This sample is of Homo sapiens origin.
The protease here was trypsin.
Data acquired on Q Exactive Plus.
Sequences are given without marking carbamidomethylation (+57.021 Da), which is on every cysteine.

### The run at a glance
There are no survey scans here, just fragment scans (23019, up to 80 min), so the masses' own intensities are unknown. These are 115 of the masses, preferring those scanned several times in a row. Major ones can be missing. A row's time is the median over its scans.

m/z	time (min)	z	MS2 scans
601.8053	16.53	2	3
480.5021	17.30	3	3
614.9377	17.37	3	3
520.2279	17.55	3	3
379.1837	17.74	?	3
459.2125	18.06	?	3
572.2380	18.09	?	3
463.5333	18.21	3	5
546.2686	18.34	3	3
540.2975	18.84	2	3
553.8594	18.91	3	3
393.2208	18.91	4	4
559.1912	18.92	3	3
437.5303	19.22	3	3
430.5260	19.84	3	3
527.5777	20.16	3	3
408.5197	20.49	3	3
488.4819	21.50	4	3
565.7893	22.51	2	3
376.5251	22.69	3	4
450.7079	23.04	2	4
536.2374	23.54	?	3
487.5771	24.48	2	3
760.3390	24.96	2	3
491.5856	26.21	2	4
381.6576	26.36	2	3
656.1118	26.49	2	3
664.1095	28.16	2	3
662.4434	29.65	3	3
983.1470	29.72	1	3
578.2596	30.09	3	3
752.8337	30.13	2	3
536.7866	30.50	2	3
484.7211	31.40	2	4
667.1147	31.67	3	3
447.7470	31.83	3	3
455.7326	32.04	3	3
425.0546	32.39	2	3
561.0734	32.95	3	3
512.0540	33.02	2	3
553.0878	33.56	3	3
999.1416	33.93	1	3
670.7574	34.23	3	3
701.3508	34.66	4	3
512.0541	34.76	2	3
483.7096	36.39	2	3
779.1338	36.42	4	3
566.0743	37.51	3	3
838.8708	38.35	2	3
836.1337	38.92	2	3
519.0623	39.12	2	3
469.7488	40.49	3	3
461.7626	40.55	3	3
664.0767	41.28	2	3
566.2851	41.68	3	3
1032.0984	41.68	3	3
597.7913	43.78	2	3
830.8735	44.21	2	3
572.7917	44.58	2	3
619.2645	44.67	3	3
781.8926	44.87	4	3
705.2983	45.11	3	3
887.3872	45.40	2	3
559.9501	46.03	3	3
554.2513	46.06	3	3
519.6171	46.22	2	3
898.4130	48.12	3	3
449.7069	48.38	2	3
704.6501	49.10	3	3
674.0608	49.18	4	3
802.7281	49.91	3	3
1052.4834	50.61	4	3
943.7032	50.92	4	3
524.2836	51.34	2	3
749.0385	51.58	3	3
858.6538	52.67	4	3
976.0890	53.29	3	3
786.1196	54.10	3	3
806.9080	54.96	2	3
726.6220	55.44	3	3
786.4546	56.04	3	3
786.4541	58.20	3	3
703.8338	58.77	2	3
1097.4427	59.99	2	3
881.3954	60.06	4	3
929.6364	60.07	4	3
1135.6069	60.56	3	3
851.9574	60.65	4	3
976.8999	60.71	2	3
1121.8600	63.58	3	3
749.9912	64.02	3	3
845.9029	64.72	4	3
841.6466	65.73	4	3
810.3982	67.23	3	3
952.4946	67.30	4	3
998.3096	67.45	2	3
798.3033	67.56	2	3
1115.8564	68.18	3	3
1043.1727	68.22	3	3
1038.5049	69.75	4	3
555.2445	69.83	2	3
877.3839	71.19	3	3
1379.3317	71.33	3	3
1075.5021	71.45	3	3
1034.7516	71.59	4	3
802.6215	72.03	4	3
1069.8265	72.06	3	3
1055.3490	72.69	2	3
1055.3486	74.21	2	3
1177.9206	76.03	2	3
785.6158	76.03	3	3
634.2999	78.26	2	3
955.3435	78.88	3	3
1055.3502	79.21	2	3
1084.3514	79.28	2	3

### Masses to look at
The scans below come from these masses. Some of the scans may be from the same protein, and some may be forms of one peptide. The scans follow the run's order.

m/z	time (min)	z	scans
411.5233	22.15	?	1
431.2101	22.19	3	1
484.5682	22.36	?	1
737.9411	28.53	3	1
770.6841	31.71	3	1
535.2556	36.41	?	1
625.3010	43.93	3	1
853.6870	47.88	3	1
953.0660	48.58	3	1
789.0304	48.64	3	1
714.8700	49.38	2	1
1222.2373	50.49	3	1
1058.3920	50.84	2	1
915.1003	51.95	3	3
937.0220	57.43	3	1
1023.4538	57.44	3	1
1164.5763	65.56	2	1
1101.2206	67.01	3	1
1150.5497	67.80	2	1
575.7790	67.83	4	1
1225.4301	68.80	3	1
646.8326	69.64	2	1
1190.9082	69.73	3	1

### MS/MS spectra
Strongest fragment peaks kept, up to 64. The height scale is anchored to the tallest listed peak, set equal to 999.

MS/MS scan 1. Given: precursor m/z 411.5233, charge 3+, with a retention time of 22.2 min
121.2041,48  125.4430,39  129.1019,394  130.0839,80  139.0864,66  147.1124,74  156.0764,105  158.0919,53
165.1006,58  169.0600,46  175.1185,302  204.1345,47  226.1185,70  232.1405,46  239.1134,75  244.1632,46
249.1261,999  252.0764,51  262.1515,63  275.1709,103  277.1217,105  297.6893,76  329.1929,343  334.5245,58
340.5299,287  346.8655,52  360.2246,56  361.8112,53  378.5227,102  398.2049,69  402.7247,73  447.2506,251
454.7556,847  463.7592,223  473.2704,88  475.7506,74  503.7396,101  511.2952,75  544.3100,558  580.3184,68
Proposed peptide: KSRVS(+79.97)VS(+79.97)PGR [25%]; alternatively KS(+79.97)RVSVS(+79.97)PGR [15%]
Too few site-determining ions to place the modification firmly.
Source protein: Serine/arginine repetitive matrix protein 1 (SRRM1, Q8IYB3), if the peptide is right
Annotation, assuming the first:
175.12,y1
232.14,y2
329.19,y3
165.10,y3^2+
158.09,y1-NH3
503.74,y9-H3PO4^2+

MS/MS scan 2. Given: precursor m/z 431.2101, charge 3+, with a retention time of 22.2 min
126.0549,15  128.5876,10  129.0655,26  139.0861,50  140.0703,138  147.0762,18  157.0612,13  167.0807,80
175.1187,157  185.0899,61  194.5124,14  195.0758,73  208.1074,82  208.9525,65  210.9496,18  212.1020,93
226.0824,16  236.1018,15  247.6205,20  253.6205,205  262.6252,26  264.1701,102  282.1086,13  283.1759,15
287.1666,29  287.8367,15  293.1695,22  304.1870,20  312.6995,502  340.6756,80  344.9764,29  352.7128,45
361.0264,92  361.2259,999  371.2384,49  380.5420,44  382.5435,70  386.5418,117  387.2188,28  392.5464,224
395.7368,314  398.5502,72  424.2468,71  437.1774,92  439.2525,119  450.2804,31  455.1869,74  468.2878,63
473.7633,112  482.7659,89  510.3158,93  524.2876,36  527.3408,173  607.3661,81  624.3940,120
Proposed peptide: QTSSS(+79.97)PPPVRR [98%]
Source protein: Serine/arginine repetitive matrix protein 1 (SRRM1, Q8IYB3)
Annotation:
175.12,y1
527.34,y4
264.17,y4^2+
624.39,y5
312.70,y5^2+
361.23,y6^2+
510.32,y4-NH3
607.37,y5-NH3
304.19,y5-NH3^2+
352.71,y6-NH3^2+
395.74,y7-H3PO4^2+
439.25,y8-H3PO4^2+
482.77,y9-H3PO4^2+
212.10,b2-H2O
398.55,precursor-H3PO4^3+
450.28,int PPVR

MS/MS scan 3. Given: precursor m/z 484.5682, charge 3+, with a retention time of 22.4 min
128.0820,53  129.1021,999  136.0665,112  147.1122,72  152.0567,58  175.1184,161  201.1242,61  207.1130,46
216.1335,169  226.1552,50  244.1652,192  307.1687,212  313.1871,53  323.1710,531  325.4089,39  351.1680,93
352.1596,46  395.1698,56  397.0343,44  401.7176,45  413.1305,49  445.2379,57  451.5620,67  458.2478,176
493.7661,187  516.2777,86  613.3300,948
Proposed peptide: QGS(+79.97)LASSKPASNPK [98%]
Source protein: A-kinase anchor protein 11 (AKAP11, Q9UKA4)
Annotation:
147.11,y1
244.17,y2
445.24,y4
516.28,y5
613.33,y6
307.17,y6^2+
458.25,y9^2+
493.77,y10^2+
129.10,y1-H2O
226.16,y2-H2O
216.13,int SK
313.19,int SKP

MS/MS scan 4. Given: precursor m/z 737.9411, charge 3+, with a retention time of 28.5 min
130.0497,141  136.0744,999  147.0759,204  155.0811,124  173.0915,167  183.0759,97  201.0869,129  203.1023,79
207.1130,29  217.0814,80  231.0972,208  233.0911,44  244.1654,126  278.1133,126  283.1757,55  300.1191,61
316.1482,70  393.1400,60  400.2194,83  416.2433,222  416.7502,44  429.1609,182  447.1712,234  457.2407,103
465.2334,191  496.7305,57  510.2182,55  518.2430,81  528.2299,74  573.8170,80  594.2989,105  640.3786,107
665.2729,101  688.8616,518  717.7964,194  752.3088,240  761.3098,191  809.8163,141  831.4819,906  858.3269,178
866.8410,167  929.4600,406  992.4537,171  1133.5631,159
Proposed peptide: EAYNDSS(+79.97)DEESSSHHGPGVQ [80%]; alternatively EAYNDS(+79.97)SDEESSSHHGPGVQ [10%]
Too few site-determining ions to place the modification firmly.
Source protein: DnaJ homolog subfamily A member 2 (DNAJA2, O60884)
Annotation, assuming the first:
147.08,y1
400.22,y4
457.24,y5
594.30,y6
992.45,y10
496.73,y10^2+
201.09,b2
130.05,y1-NH3
717.80,y14-H3PO4^2+
761.31,y15-H3PO4^2+
183.08,b2-H2O
173.09,a2
393.14,int YND
136.07,immonium Y

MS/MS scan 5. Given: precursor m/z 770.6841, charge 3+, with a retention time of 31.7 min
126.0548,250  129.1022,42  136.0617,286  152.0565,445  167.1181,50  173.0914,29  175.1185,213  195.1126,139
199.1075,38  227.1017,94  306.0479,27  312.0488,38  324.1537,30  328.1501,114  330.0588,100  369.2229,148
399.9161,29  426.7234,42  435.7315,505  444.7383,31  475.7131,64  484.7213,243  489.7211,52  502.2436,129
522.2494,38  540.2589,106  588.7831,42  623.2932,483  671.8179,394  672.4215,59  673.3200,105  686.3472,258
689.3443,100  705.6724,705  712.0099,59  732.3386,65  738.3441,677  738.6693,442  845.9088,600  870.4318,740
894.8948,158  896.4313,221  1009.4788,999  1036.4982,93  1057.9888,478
Proposed peptide: PPPETPSEGRQPS(+79.97)PSPSPTER [90%]
Source protein: Protein PML (PML, P29590)
Annotation:
175.12,y1
686.35,y6
870.43,y8
738.34,y13^2+
894.89,y16^2+
195.11,b2
522.25,b5
588.78,b11^2+
1036.50,y10-H3PO4
689.34,y13-H3PO4^2+
845.91,y16-H3PO4^2+
896.43,y17-H3PO4^2+
1009.48,y19-H3PO4^2+
671.82,b13-H3PO4^2+
167.12,a2
199.11,int TP
227.10,int PE
324.15,int PPE
328.15,int PET

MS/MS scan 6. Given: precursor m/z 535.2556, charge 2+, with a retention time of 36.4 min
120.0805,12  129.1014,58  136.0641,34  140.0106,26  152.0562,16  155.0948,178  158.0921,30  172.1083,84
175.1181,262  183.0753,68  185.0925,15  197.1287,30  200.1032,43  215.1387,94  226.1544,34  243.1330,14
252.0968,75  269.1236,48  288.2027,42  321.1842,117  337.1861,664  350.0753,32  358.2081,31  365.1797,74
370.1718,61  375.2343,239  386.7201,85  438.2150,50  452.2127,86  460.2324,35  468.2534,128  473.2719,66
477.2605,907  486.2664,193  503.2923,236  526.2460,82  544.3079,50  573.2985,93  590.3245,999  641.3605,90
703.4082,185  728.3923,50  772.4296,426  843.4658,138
Proposed peptide: QAS(+79.97)LSQSIR [99%]
Source protein: Inactive rhomboid protein 2 (RHBDF2, Q6PJF5)
Annotation:
175.12,y1
288.20,y2
375.23,y3
503.29,y4
590.32,y5
703.41,y6
200.10,b2
158.09,y1-NH3
358.21,y3-NH3
573.30,y5-NH3
772.43,y7-H3PO4
386.72,y7-H3PO4^2+
843.47,y8-H3PO4
183.08,b2-NH3
269.12,b3-H3PO4
350.08,b3-NH3
172.11,a2
486.27,precursor-H3PO4^2+
526.25,precursor-H2O^2+

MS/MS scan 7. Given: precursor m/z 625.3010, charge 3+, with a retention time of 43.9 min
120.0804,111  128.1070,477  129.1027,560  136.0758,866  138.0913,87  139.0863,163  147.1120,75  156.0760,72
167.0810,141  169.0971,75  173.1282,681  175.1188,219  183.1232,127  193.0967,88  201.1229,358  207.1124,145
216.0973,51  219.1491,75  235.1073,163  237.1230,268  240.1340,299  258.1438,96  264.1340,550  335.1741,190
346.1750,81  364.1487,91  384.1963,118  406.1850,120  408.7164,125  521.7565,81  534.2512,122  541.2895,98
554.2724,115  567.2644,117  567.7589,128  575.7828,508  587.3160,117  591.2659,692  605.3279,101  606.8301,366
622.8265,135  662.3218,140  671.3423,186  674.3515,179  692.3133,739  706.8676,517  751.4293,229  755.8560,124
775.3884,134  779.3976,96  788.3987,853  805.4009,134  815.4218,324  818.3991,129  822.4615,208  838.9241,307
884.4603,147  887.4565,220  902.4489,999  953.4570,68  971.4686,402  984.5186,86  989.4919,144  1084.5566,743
Proposed peptide: VTYAEKLS(+79.97)PLTGQACR [99%]
Source protein: A-kinase anchor protein 11 (AKAP11, Q9UKA4)
Annotation:
175.12,y1
406.19,y3
591.27,y5
692.31,y6
805.40,y7
902.45,y8
755.86,y13^2+
201.12,b2
971.47,y9-H3PO4
1084.56,y10-H3PO4
606.83,y11-H3PO4^2+
706.87,y13-H3PO4^2+
788.40,y14-H3PO4^2+
838.92,y15-H3PO4^2+
346.18,b3-H2O
674.35,b6-H2O
173.13,a2
207.11,int YA-CO
235.11,int YA
240.13,int EK-H2O
258.14,int EK
364.15,int YAE
136.08,immonium Y

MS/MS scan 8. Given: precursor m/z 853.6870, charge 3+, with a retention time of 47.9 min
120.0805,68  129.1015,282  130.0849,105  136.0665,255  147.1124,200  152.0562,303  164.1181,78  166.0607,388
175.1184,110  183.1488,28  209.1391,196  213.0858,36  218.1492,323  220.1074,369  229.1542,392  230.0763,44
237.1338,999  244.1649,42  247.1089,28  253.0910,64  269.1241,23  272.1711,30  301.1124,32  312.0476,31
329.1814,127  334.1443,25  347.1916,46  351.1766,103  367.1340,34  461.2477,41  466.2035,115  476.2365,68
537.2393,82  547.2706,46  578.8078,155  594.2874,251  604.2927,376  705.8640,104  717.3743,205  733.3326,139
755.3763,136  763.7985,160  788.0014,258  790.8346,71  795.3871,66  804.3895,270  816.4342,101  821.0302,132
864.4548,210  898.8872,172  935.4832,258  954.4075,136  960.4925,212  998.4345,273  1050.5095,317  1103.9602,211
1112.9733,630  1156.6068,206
Proposed peptide: VHNDAQS(+79.97)FDYDHDAFLGAEEAK [99%]
Source protein: Calumenin (CALU, O43852)
Annotation:
147.11,y1
218.15,y2
347.19,y3
476.24,y4
547.27,y5
604.29,y6
717.37,y7
935.48,y9
1050.51,y10
594.29,y11^2+
733.33,y13^2+
237.13,b2
351.18,b3
466.20,b4
537.24,b5
269.12,b5^2+
129.10,y1-H2O
130.08,y1-NH3
329.18,y3-H2O
898.89,y16-H3PO4^2+
998.43,y18-H3PO4^2+
1112.97,y20-H3PO4^2+
763.80,b13-H3PO4^2+
209.14,a2
821.03,precursor-H3PO4^3+
230.08,int ND
253.09,int DH
301.11,int NDA
367.13,int HND
120.08,immonium F

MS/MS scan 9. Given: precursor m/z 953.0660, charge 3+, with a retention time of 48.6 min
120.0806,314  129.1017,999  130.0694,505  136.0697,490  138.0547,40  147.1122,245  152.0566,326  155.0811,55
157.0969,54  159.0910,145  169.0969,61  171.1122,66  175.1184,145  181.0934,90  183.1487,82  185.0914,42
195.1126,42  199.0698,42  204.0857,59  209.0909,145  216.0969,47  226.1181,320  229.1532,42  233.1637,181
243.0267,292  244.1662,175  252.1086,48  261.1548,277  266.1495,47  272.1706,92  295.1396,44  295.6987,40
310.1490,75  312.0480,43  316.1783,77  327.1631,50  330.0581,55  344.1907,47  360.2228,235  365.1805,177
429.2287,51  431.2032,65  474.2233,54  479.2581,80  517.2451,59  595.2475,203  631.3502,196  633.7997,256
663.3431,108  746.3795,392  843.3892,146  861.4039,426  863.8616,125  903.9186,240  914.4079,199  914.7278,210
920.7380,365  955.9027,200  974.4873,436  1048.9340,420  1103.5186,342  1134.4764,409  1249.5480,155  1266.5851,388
Proposed peptide: KNTFTAWS(+79.97)DEESDYEIDDRDVNK [90%]; alternatively KNTFTAWSDEES(+79.97)DYEIDDRDVNK [5%]
Too few site-determining ions to place the modification firmly.
Source protein: La-related protein 1 (LARP1, Q6PKG0)
Annotation, assuming the first:
147.11,y1
261.15,y2
360.22,y3
631.35,y5
316.18,y5^2+
746.38,y6
861.40,y7
431.20,y7^2+
974.49,y8
1103.52,y9
1266.59,y10
633.80,y10^2+
344.19,b3
663.34,b6
129.10,y1-H2O
365.18,y6-NH3^2+
843.39,y7-H2O
955.90,y16-H3PO4^2+
1048.93,y17-H3PO4^2+
226.12,b2-NH3
327.16,b3-NH3
216.10,int NT
120.08,immonium F
159.09,immonium W

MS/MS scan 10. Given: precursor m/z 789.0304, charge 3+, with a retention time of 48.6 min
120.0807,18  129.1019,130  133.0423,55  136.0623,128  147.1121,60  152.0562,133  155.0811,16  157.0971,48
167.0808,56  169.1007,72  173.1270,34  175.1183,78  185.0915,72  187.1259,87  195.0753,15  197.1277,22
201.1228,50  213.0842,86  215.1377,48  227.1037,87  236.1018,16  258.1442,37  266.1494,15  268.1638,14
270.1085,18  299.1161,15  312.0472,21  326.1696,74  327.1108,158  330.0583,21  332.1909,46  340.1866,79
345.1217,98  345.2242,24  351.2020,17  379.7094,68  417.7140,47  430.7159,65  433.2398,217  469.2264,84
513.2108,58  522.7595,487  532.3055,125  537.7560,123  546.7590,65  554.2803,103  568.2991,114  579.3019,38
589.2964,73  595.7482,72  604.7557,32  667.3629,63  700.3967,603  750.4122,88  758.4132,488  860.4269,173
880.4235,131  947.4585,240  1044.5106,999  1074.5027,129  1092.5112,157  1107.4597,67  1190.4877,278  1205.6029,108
Proposed peptide: VSMVHGSS(+79.97)LETLPSCPAVTGQK [40%]; alternatively VSMVHGS(+79.97)SLETLPSCPAVTGQK [40%]; alternatively VS(+79.97)MVHGSSLETLPSCPAVTGQK [10%]
Too few site-determining ions to place the modification firmly.
Source protein: A-kinase anchor protein 11 (AKAP11, Q9UKA4)
Annotation, assuming the first:
147.11,y1
332.19,y3
433.24,y4
532.31,y5
700.40,y7
860.43,y8
430.72,y8^2+
947.46,y9
1044.51,y10
522.76,y10^2+
579.30,y11^2+
554.28,b5
1107.46,b10
604.76,b11^2+
129.10,y1-H2O
258.14,y2-NH3
880.42,b9-H3PO4
1190.49,b11-H2O
595.75,b11-H2O^2+
157.10,int PS-CO
167.08,int PS-H2O
173.13,int VT-CO
185.09,int PS
197.13,int TL-H2O
201.12,int VT
215.14,int TL
268.16,int PAV
327.11,int PSC-H2O
345.12,int PSC
513.21,int PSCPA
133.04,immonium C(cam)

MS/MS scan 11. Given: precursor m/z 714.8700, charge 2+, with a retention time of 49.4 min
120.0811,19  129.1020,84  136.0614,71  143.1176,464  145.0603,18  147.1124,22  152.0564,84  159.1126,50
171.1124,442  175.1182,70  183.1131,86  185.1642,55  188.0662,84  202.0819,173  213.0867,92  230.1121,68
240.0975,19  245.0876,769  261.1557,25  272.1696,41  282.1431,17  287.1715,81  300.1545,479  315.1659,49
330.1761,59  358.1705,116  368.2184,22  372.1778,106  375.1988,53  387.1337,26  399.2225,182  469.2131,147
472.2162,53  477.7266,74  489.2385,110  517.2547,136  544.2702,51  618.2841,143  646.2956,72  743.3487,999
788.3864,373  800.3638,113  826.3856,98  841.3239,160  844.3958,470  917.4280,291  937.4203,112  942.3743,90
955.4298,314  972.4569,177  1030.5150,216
Proposed peptide: GIEVIEGLENNNK [99%]
Source protein: Protein phosphatase 1 regulatory subunit 7 (PPP1R7, Q15435)
Annotation:
147.11,y1
261.16,y2
375.20,y3
489.24,y4
618.28,y5
788.39,y7
917.43,y8
1030.52,y9
171.11,b2
300.15,b3
399.22,b4
129.10,y1-H2O
358.17,y3-NH3
472.22,y4-NH3
282.14,b3-H2O
143.12,a2

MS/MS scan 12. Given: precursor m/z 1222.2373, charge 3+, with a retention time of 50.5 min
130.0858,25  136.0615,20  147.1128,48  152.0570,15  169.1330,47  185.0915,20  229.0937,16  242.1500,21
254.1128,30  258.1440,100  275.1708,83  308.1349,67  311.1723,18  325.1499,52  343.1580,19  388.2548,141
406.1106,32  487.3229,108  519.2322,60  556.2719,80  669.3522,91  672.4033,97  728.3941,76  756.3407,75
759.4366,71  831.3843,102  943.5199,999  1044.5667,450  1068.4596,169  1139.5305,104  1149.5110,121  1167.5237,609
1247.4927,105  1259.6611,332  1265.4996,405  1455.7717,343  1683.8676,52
Proposed peptide: SHT(+79.97)PNPASYMVPSSASTSVNNPVSQTPSSGQVIQK [55%]; alternatively S(+79.97)HTPNPASYMVPSSASTSVNNPVSQTPSSGQVIQK [30%]
Too few site-determining ions to place the modification firmly.
Source protein: PAN2-PAN3 deadenylation complex subunit PAN3 (PAN3, Q58A45)
Annotation, assuming the first:
147.11,y1
275.17,y2
388.25,y3
487.32,y4
672.40,y6
759.44,y7
943.52,y9
1044.57,y10
1259.66,y12
1455.77,y14
728.39,y14^2+
1683.87,y16
406.11,b3
1265.50,b11
130.09,y1-NH3
258.14,y2-NH3
308.13,b3-H3PO4
519.23,b5-H3PO4
1068.46,b10-H3PO4
1167.52,b11-H3PO4
1247.49,b11-H2O
185.09,int PS
229.09,int NN
242.15,int IQ
311.17,int NPV
343.16,int PSSA
556.27,int PSSGQV

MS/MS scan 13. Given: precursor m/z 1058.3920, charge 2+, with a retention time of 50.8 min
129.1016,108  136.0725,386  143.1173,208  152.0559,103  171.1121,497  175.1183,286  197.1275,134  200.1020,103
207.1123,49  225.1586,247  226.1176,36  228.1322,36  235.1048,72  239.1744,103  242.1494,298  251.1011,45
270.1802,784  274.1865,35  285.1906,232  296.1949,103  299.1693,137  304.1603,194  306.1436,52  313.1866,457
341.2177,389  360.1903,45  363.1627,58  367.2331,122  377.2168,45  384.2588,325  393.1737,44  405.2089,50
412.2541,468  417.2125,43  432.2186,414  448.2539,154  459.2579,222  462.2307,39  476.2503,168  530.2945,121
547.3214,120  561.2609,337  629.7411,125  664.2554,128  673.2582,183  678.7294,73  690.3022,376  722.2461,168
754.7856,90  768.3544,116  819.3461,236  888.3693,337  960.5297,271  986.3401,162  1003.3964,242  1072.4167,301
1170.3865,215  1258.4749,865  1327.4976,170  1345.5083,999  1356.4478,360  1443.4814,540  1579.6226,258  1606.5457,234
Proposed peptide: GLVAAYSGES(+79.97)DS(+79.97)EEEQER [99%]
Source protein: RNA-binding protein 10 (RBM10, P98175)
Annotation:
175.12,y1
304.16,y2
432.22,y3
561.26,y4
690.30,y5
819.35,y6
986.34,y7
171.11,b2
270.18,b3
341.22,b4
412.25,b5
888.37,y7-H3PO4
1003.40,y8-H3PO4
1170.39,y9-H3PO4
1356.45,y11-H3PO4
678.73,y11-H3PO4^2+
1443.48,y12-H3PO4
722.25,y12-H3PO4^2+
1606.55,y13-H3PO4
143.12,a2
384.26,a5
207.11,int AY-CO
235.10,int AY
242.15,int VAA
251.10,int YS
306.14,int AAY
393.17,int AAYS
405.21,int VAAY

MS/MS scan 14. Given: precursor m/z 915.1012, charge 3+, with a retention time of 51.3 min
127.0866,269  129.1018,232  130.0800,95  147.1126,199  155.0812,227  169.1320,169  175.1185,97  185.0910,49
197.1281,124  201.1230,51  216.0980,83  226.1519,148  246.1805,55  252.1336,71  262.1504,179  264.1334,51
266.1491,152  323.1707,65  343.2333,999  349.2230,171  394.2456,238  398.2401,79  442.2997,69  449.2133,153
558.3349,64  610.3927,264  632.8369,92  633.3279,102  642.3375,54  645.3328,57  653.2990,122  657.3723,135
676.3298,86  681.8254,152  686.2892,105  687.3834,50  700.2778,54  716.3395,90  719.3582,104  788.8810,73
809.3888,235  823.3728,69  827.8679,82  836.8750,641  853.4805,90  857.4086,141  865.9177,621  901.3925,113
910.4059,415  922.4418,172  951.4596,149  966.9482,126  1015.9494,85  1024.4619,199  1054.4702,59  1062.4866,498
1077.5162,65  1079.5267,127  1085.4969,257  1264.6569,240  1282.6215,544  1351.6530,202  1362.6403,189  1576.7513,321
Proposed peptide: KPPAPPS(+79.97)PVQSQSPSTNWS(+79.97)PAVPVK [95%]
Source protein: Serine/arginine repetitive matrix protein 1 (SRRM1, Q8IYB3)
Annotation:
147.11,y1
246.18,y2
343.23,y3
442.30,y4
610.39,y6
1077.52,y9
1362.64,y12
681.83,y12^2+
226.15,b2
394.25,b4
951.46,b9
1079.53,b10
129.10,y1-H2O
1264.66,y12-H3PO4
632.84,y12-H3PO4^2+
716.34,y13-H2O^2+
657.37,b7-H3PO4
853.48,b9-H3PO4
1062.49,b10-NH3
642.34,b13-H3PO4^2+
266.15,int PPA
686.29,int PPS(+79.97)PVQ

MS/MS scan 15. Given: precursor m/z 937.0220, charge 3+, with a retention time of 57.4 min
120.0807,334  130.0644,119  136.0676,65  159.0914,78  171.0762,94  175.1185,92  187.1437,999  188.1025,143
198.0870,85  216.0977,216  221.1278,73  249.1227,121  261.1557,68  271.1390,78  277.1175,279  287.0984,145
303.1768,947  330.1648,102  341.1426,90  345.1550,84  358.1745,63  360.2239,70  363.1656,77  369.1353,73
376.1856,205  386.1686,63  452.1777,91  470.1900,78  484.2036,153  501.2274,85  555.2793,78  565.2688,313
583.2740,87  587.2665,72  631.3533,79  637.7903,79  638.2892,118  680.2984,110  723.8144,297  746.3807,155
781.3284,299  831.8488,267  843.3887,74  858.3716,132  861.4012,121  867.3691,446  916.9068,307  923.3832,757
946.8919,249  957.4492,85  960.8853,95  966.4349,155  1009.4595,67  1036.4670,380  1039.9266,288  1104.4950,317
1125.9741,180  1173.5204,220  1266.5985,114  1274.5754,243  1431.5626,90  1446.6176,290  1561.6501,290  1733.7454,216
Proposed peptide: NTFTAWS(+79.97)DEES(+79.97)DYEIDDRDVNK [40%]; alternatively NTFT(+79.97)AWS(+79.97)DEESDYEIDDRDVNK [25%]; alternatively NTFT(+79.97)AWSDEES(+79.97)DYEIDDRDVNK [15%]; alternatively NTFTAWSDEES(+79.97)DY(+79.97)EIDDRDVNK [5%]
Too few site-determining ions to place the modification firmly.
Source protein: La-related protein 1 (LARP1, Q6PKG0)
Annotation, assuming the first:
261.16,y2
360.22,y3
631.35,y5
746.38,y6
861.40,y7
1266.60,y10
216.10,b2
363.17,b3
843.39,y7-H2O
198.09,b2-H2O
345.16,b3-H2O
188.10,a2
120.08,immonium F
159.09,immonium W

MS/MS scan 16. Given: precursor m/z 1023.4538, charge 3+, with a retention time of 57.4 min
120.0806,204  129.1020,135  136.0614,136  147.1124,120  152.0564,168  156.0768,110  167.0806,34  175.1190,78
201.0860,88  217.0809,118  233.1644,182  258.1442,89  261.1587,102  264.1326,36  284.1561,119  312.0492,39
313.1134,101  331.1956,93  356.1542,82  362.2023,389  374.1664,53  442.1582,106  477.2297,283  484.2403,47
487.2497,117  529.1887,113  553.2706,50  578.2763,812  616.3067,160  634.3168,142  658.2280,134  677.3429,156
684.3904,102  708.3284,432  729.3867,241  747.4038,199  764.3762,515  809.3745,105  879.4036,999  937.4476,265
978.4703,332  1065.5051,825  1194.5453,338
Proposed peptide: LFSGTQISTIAESEDS(+79.97)QESVDSVTDSQK [35%]; alternatively LFSGTQISTIAES(+79.97)EDSQESVDSVTDSQK [30%]; alternatively LFSGTQIST(+79.97)IAESEDSQESVDSVTDSQK [15%]; alternatively LFSGTQIS(+79.97)TIAESEDSQESVDSVTDSQK [10%]
Too few site-determining ions to place the modification firmly.
Source protein: Isoform 2 of Cyclic AMP-responsive element-binding protein 1 (CREB1, P16220-1) (or a close relative)
Annotation, assuming the first:
147.11,y1
362.20,y3
477.23,y4
578.28,y5
677.34,y6
764.38,y7
879.40,y8
978.47,y9
1065.51,y10
1194.55,y11
261.16,b2
634.32,b6
747.40,b7
129.10,y1-H2O
258.14,y2-NH3
616.31,b6-H2O
729.39,b7-H2O
233.16,a2
201.09,int AE
217.08,int ES
374.17,int SGTQ
120.08,immonium F

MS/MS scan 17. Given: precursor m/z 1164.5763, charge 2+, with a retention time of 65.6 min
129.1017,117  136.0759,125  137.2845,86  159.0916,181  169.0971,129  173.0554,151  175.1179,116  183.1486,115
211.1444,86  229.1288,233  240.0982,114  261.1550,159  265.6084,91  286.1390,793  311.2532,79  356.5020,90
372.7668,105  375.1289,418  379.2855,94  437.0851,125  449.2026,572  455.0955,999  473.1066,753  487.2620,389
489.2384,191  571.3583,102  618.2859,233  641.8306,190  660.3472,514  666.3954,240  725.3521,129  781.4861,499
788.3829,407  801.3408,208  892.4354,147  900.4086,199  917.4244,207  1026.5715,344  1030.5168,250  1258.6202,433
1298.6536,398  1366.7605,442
Against scan 11, this peptide measures about 899.41 Da heavier. Recurring here: that scan's y2, y4, y5, y7, y8 and y9. Moved by the same mass: scan 11's b4 to 1298.65 (b11 here).
Proposed peptide: (+43.01)-ELYLSHNGIEVIEGLENNNK [90%]
Source protein: Protein phosphatase 1 regulatory subunit 7 (PPP1R7, Q15435)
Annotation:
261.16,y2
489.24,y4
618.29,y5
788.38,y7
917.42,y8
1030.52,y9
1258.62,y11
173.06,b1
286.14,b2
449.20,b3
900.41,b7
1298.65,b11
129.10,y1-H2O
136.08,immonium Y

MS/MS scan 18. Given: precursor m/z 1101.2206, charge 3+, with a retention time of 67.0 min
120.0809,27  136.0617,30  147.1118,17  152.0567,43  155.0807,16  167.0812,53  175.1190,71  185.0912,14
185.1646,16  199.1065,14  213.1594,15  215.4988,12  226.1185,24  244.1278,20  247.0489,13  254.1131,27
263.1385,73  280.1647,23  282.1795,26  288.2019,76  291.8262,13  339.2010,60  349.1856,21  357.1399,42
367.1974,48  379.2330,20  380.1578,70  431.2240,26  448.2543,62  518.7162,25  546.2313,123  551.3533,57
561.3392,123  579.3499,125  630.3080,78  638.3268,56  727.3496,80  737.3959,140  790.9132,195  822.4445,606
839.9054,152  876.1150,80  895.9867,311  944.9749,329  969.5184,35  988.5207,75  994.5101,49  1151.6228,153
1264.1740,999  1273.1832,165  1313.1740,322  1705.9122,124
Proposed peptide: VLS(+79.97)PSLPGAGGAGGLVPLPGAPGGRPS(+79.97)PPNPELR [90%]
Source protein: Isoform C of T-box transcription factor TBX1 (TBX1, O43435-3)
Annotation:
175.12,y1
288.20,y2
822.44,y7
727.35,y13^2+
839.91,y16^2+
944.97,y18^2+
994.51,y19^2+
1313.17,y28^2+
213.16,b2
380.16,b3
988.52,y9-H3PO4
790.91,y16-H3PO4^2+
895.99,y18-H3PO4^2+
1151.62,y25-H3PO4^2+
1264.17,y28-H3PO4^2+
282.18,b3-H3PO4
379.23,b4-H3PO4
546.23,b5-H2O
579.35,b6-H3PO4
185.16,a2
155.08,int PG
167.08,int PS-H2O
185.09,int PS
226.12,int PGA
339.20,int LPGA

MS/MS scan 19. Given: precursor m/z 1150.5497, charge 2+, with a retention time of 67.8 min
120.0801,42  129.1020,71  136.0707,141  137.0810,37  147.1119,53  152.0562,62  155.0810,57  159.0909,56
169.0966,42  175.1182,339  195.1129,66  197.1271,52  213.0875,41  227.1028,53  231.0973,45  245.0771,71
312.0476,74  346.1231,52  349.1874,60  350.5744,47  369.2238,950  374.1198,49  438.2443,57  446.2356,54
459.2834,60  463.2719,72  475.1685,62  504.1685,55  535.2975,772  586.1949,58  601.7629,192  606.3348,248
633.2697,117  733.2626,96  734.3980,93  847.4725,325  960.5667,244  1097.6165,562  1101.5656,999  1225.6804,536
Proposed peptide: TEDEEFLIQHLLQAPS(+79.97)PPR [99%]
Source protein: Proline-rich protein 12 (PRR12, Q9ULL5)
Annotation:
175.12,y1
369.22,y3
633.27,y5
231.10,b2
346.12,b3
475.17,b4
438.24,y4-H3PO4
535.30,y5-H3PO4
606.33,y6-H3PO4
734.40,y7-H3PO4
847.47,y8-H3PO4
960.57,y9-H3PO4
1097.62,y10-H3PO4
1225.68,y11-H3PO4
213.09,b2-H2O
586.19,b5-H2O
733.26,b6-H2O
1101.57,precursor-H3PO4^2+
169.10,int AP
195.11,int PP
245.08,int ED
374.12,int EDE
120.08,immonium F

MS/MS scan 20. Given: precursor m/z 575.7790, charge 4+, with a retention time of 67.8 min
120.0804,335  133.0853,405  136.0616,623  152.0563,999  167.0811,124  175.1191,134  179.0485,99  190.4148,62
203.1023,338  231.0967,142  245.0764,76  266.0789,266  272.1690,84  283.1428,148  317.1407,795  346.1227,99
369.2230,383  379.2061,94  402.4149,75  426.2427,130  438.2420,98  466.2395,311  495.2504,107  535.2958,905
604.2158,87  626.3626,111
The same neutral mass as scan 19, at another charge and at about the same time. The peaks in common include that scan's b2, b3, y1 and y3.
Proposed peptide: TEDEEFLIQHLLQAPS(+79.97)PPR [90%]
Source protein: Proline-rich protein 12 (PRR12, Q9ULL5)
Annotation:
175.12,y1
272.17,y2
369.22,y3
317.14,y5^2+
231.10,b2
346.12,b3
438.24,y4-H3PO4
535.30,y5-H3PO4
203.10,a2
245.08,int ED
379.21,int IQH
120.08,immonium F

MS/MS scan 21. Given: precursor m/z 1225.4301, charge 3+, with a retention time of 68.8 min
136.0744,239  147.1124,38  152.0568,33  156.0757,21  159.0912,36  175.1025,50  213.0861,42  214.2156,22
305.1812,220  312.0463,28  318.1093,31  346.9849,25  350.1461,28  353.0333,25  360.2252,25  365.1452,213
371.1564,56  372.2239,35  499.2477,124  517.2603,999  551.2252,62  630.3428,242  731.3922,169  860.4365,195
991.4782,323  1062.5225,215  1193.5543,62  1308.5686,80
Proposed peptide: NSYWQCS(+79.97)ECDQAGSS(+79.97)DMEADMAMETLPDGTK [30%]; alternatively NSYWQCS(+79.97)ECDQAGS(+79.97)SDMEADMAMETLPDGTK [30%]; alternatively NSYWQCSECDQAGS(+79.97)S(+79.97)DMEADMAMETLPDGTK [25%]
Too few site-determining ions to place the modification firmly.
Source protein: PHD finger protein 14 (PHF14, O94880)
Annotation, assuming the first:
147.11,y1
305.18,y3
517.26,y5
630.34,y6
731.39,y7
860.44,y8
991.48,y9
1062.52,y10
1193.55,y11
1308.57,y12
365.15,b3
551.23,b4
499.25,y5-H2O
213.09,int PD
318.11,int ADM
371.16,int PDGT
136.07,immonium Y
159.09,immonium W

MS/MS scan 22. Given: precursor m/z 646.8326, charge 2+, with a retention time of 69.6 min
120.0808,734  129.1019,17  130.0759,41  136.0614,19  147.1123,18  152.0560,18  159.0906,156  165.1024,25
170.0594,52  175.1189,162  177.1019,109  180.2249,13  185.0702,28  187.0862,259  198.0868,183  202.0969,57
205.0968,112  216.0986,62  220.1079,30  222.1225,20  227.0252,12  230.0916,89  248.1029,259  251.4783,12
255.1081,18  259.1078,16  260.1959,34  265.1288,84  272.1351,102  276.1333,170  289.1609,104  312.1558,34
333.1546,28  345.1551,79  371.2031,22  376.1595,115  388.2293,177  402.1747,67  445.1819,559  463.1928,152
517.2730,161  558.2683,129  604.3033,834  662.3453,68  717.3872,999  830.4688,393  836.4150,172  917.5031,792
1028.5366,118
Proposed peptide: (+43.01)-GFQSLLSEVNR [90%]
Source protein: Serpin B8 (SERPINB8, P50452)
Annotation:
175.12,y1
289.16,y2
388.23,y3
517.27,y4
604.30,y5
717.39,y6
830.47,y7
917.50,y8
248.10,b2
376.16,b3
463.19,b4
272.14,y2-NH3
371.20,y3-NH3
1028.54,y9-NH3
230.09,b2-H2O
445.18,b4-H2O
558.27,b5-H2O
220.11,a2
198.09,int QS-H2O
216.10,int QS
276.13,int FQ
120.08,immonium F

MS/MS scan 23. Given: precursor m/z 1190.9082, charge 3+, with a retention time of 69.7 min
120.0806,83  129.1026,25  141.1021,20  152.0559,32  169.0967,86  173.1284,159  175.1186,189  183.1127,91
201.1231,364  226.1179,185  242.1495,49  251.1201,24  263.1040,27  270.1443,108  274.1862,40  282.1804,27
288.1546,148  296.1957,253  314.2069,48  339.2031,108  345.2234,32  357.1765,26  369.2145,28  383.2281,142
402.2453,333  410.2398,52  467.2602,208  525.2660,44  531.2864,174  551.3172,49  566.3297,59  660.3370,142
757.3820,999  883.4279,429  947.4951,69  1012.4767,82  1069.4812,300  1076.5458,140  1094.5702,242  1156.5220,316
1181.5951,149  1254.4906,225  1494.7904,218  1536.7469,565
Proposed peptide: LSLSPALQDALHTFPQLQVEQSGEGS(+79.97)PEEGAVR [90%]
Source protein: Proline-rich protein 12 (PRR12, Q9ULL5)
Annotation:
175.12,y1
274.19,y2
345.22,y3
402.25,y4
531.29,y5
757.38,y7
1254.49,y12
201.12,b2
314.21,b3
1494.79,b14
883.43,y9-H3PO4
1069.48,y11-H3PO4
1156.52,y12-H3PO4
1536.75,y29-H3PO4^2+
183.11,b2-H2O
296.20,b3-H2O
383.23,b4-H2O
551.32,b6-H2O
173.13,a2
141.10,int PA-CO
169.10,int PA
226.12,int PQ
242.15,int LQ
270.14,int SLS-H2O
282.18,int PAL
288.15,int SLS
339.20,int PQL
357.18,int LQD
369.21,int LSPA
410.24,int PALQ
467.26,int PQLQ
525.27,int PALQD
566.33,int PQLQV
120.08,immonium F

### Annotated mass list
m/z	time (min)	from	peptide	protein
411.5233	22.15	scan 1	KSRVS(+79.97)VS(+79.97)PGR (only a guess)	SRRM1, if the peptide is right
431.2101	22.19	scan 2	QTSSS(+79.97)PPPVRR	SRRM1
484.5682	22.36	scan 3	QGS(+79.97)LASSKPASNPK	AKAP11
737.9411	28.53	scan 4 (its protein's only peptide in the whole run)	EAYNDSS(+79.97)DEESSSHHGPGVQ (site uncertain)	DNAJA2 (rests on one peptide)
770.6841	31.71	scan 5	PPPETPSEGRQPS(+79.97)PSPSPTER	PML
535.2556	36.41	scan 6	QAS(+79.97)LSQSIR	RHBDF2
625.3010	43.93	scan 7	VTYAEKLS(+79.97)PLTGQACR	AKAP11
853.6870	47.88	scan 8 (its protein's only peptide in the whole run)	VHNDAQS(+79.97)FDYDHDAFLGAEEAK	CALU (rests on one peptide)
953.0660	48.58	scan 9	KNTFTAWS(+79.97)DEESDYEIDDRDVNK (site uncertain)	LARP1
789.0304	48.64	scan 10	VSMVHGSS(+79.97)LETLPSCPAVTGQK (site uncertain)	AKAP11
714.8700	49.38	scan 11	GIEVIEGLENNNK	PPP1R7
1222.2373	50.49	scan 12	SHT(+79.97)PNPASYMVPSSASTSVNNPVSQTPSSGQVIQK (site uncertain)	PAN3
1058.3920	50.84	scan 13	GLVAAYSGES(+79.97)DS(+79.97)EEEQER	RBM10
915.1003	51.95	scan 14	KPPAPPS(+79.97)PVQSQSPSTNWS(+79.97)PAVPVK	SRRM1
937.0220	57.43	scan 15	NTFTAWS(+79.97)DEES(+79.97)DYEIDDRDVNK (site uncertain)	LARP1
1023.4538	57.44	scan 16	LFSGTQISTIAESEDS(+79.97)QESVDSVTDSQK (site uncertain)	CREB1 (or a close relative)
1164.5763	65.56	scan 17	(+43.01)-ELYLSHNGIEVIEGLENNNK	PPP1R7
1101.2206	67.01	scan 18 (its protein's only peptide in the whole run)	VLS(+79.97)PSLPGAGGAGGLVPLPGAPGGRPS(+79.97)PPNPELR	TBX1 (rests on one peptide)
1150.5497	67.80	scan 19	TEDEEFLIQHLLQAPS(+79.97)PPR	PRR12
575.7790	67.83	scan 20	TEDEEFLIQHLLQAPS(+79.97)PPR	PRR12
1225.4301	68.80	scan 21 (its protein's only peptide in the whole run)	NSYWQCS(+79.97)ECDQAGSS(+79.97)DMEADMAMETLPDGTK (site uncertain)	PHF14 (rests on one peptide)
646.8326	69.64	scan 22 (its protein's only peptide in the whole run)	(+43.01)-GFQSLLSEVNR	SERPINB8 (rests on one peptide)
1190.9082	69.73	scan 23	LSLSPALQDALHTFPQLQVEQSGEGS(+79.97)PEEGAVR	PRR12

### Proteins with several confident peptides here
- Scans 2 and 14: 2 peptides of Serine/arginine repetitive matrix protein 1 (SRRM1, Q8IYB3). These scans cover residues 692-702 and 763-787 of its 904 residues. Scan 1 may belong here too.
- Scans 3, 7 and 10: 3 peptides of A-kinase anchor protein 11 (AKAP11, Q9UKA4). These scans cover residues 1012-1033, 1573-1588 and 1609-1622 of its 1901 residues.
- Scans 9 and 15: 2 peptides of La-related protein 1 (LARP1, Q6PKG0). These scans cover residues 620-642 of its 1096 residues.
- Scans 11 and 17: 2 peptides of Protein phosphatase 1 regulatory subunit 7 (PPP1R7, Q15435). These scans cover residues 256-275 of its 360 residues.
- Scans 19, 20 and 23: 2 peptides of Proline-rich protein 12 (PRR12, Q9ULL5). These scans cover residues 636-654 and 1900-1932 of its 2036 residues.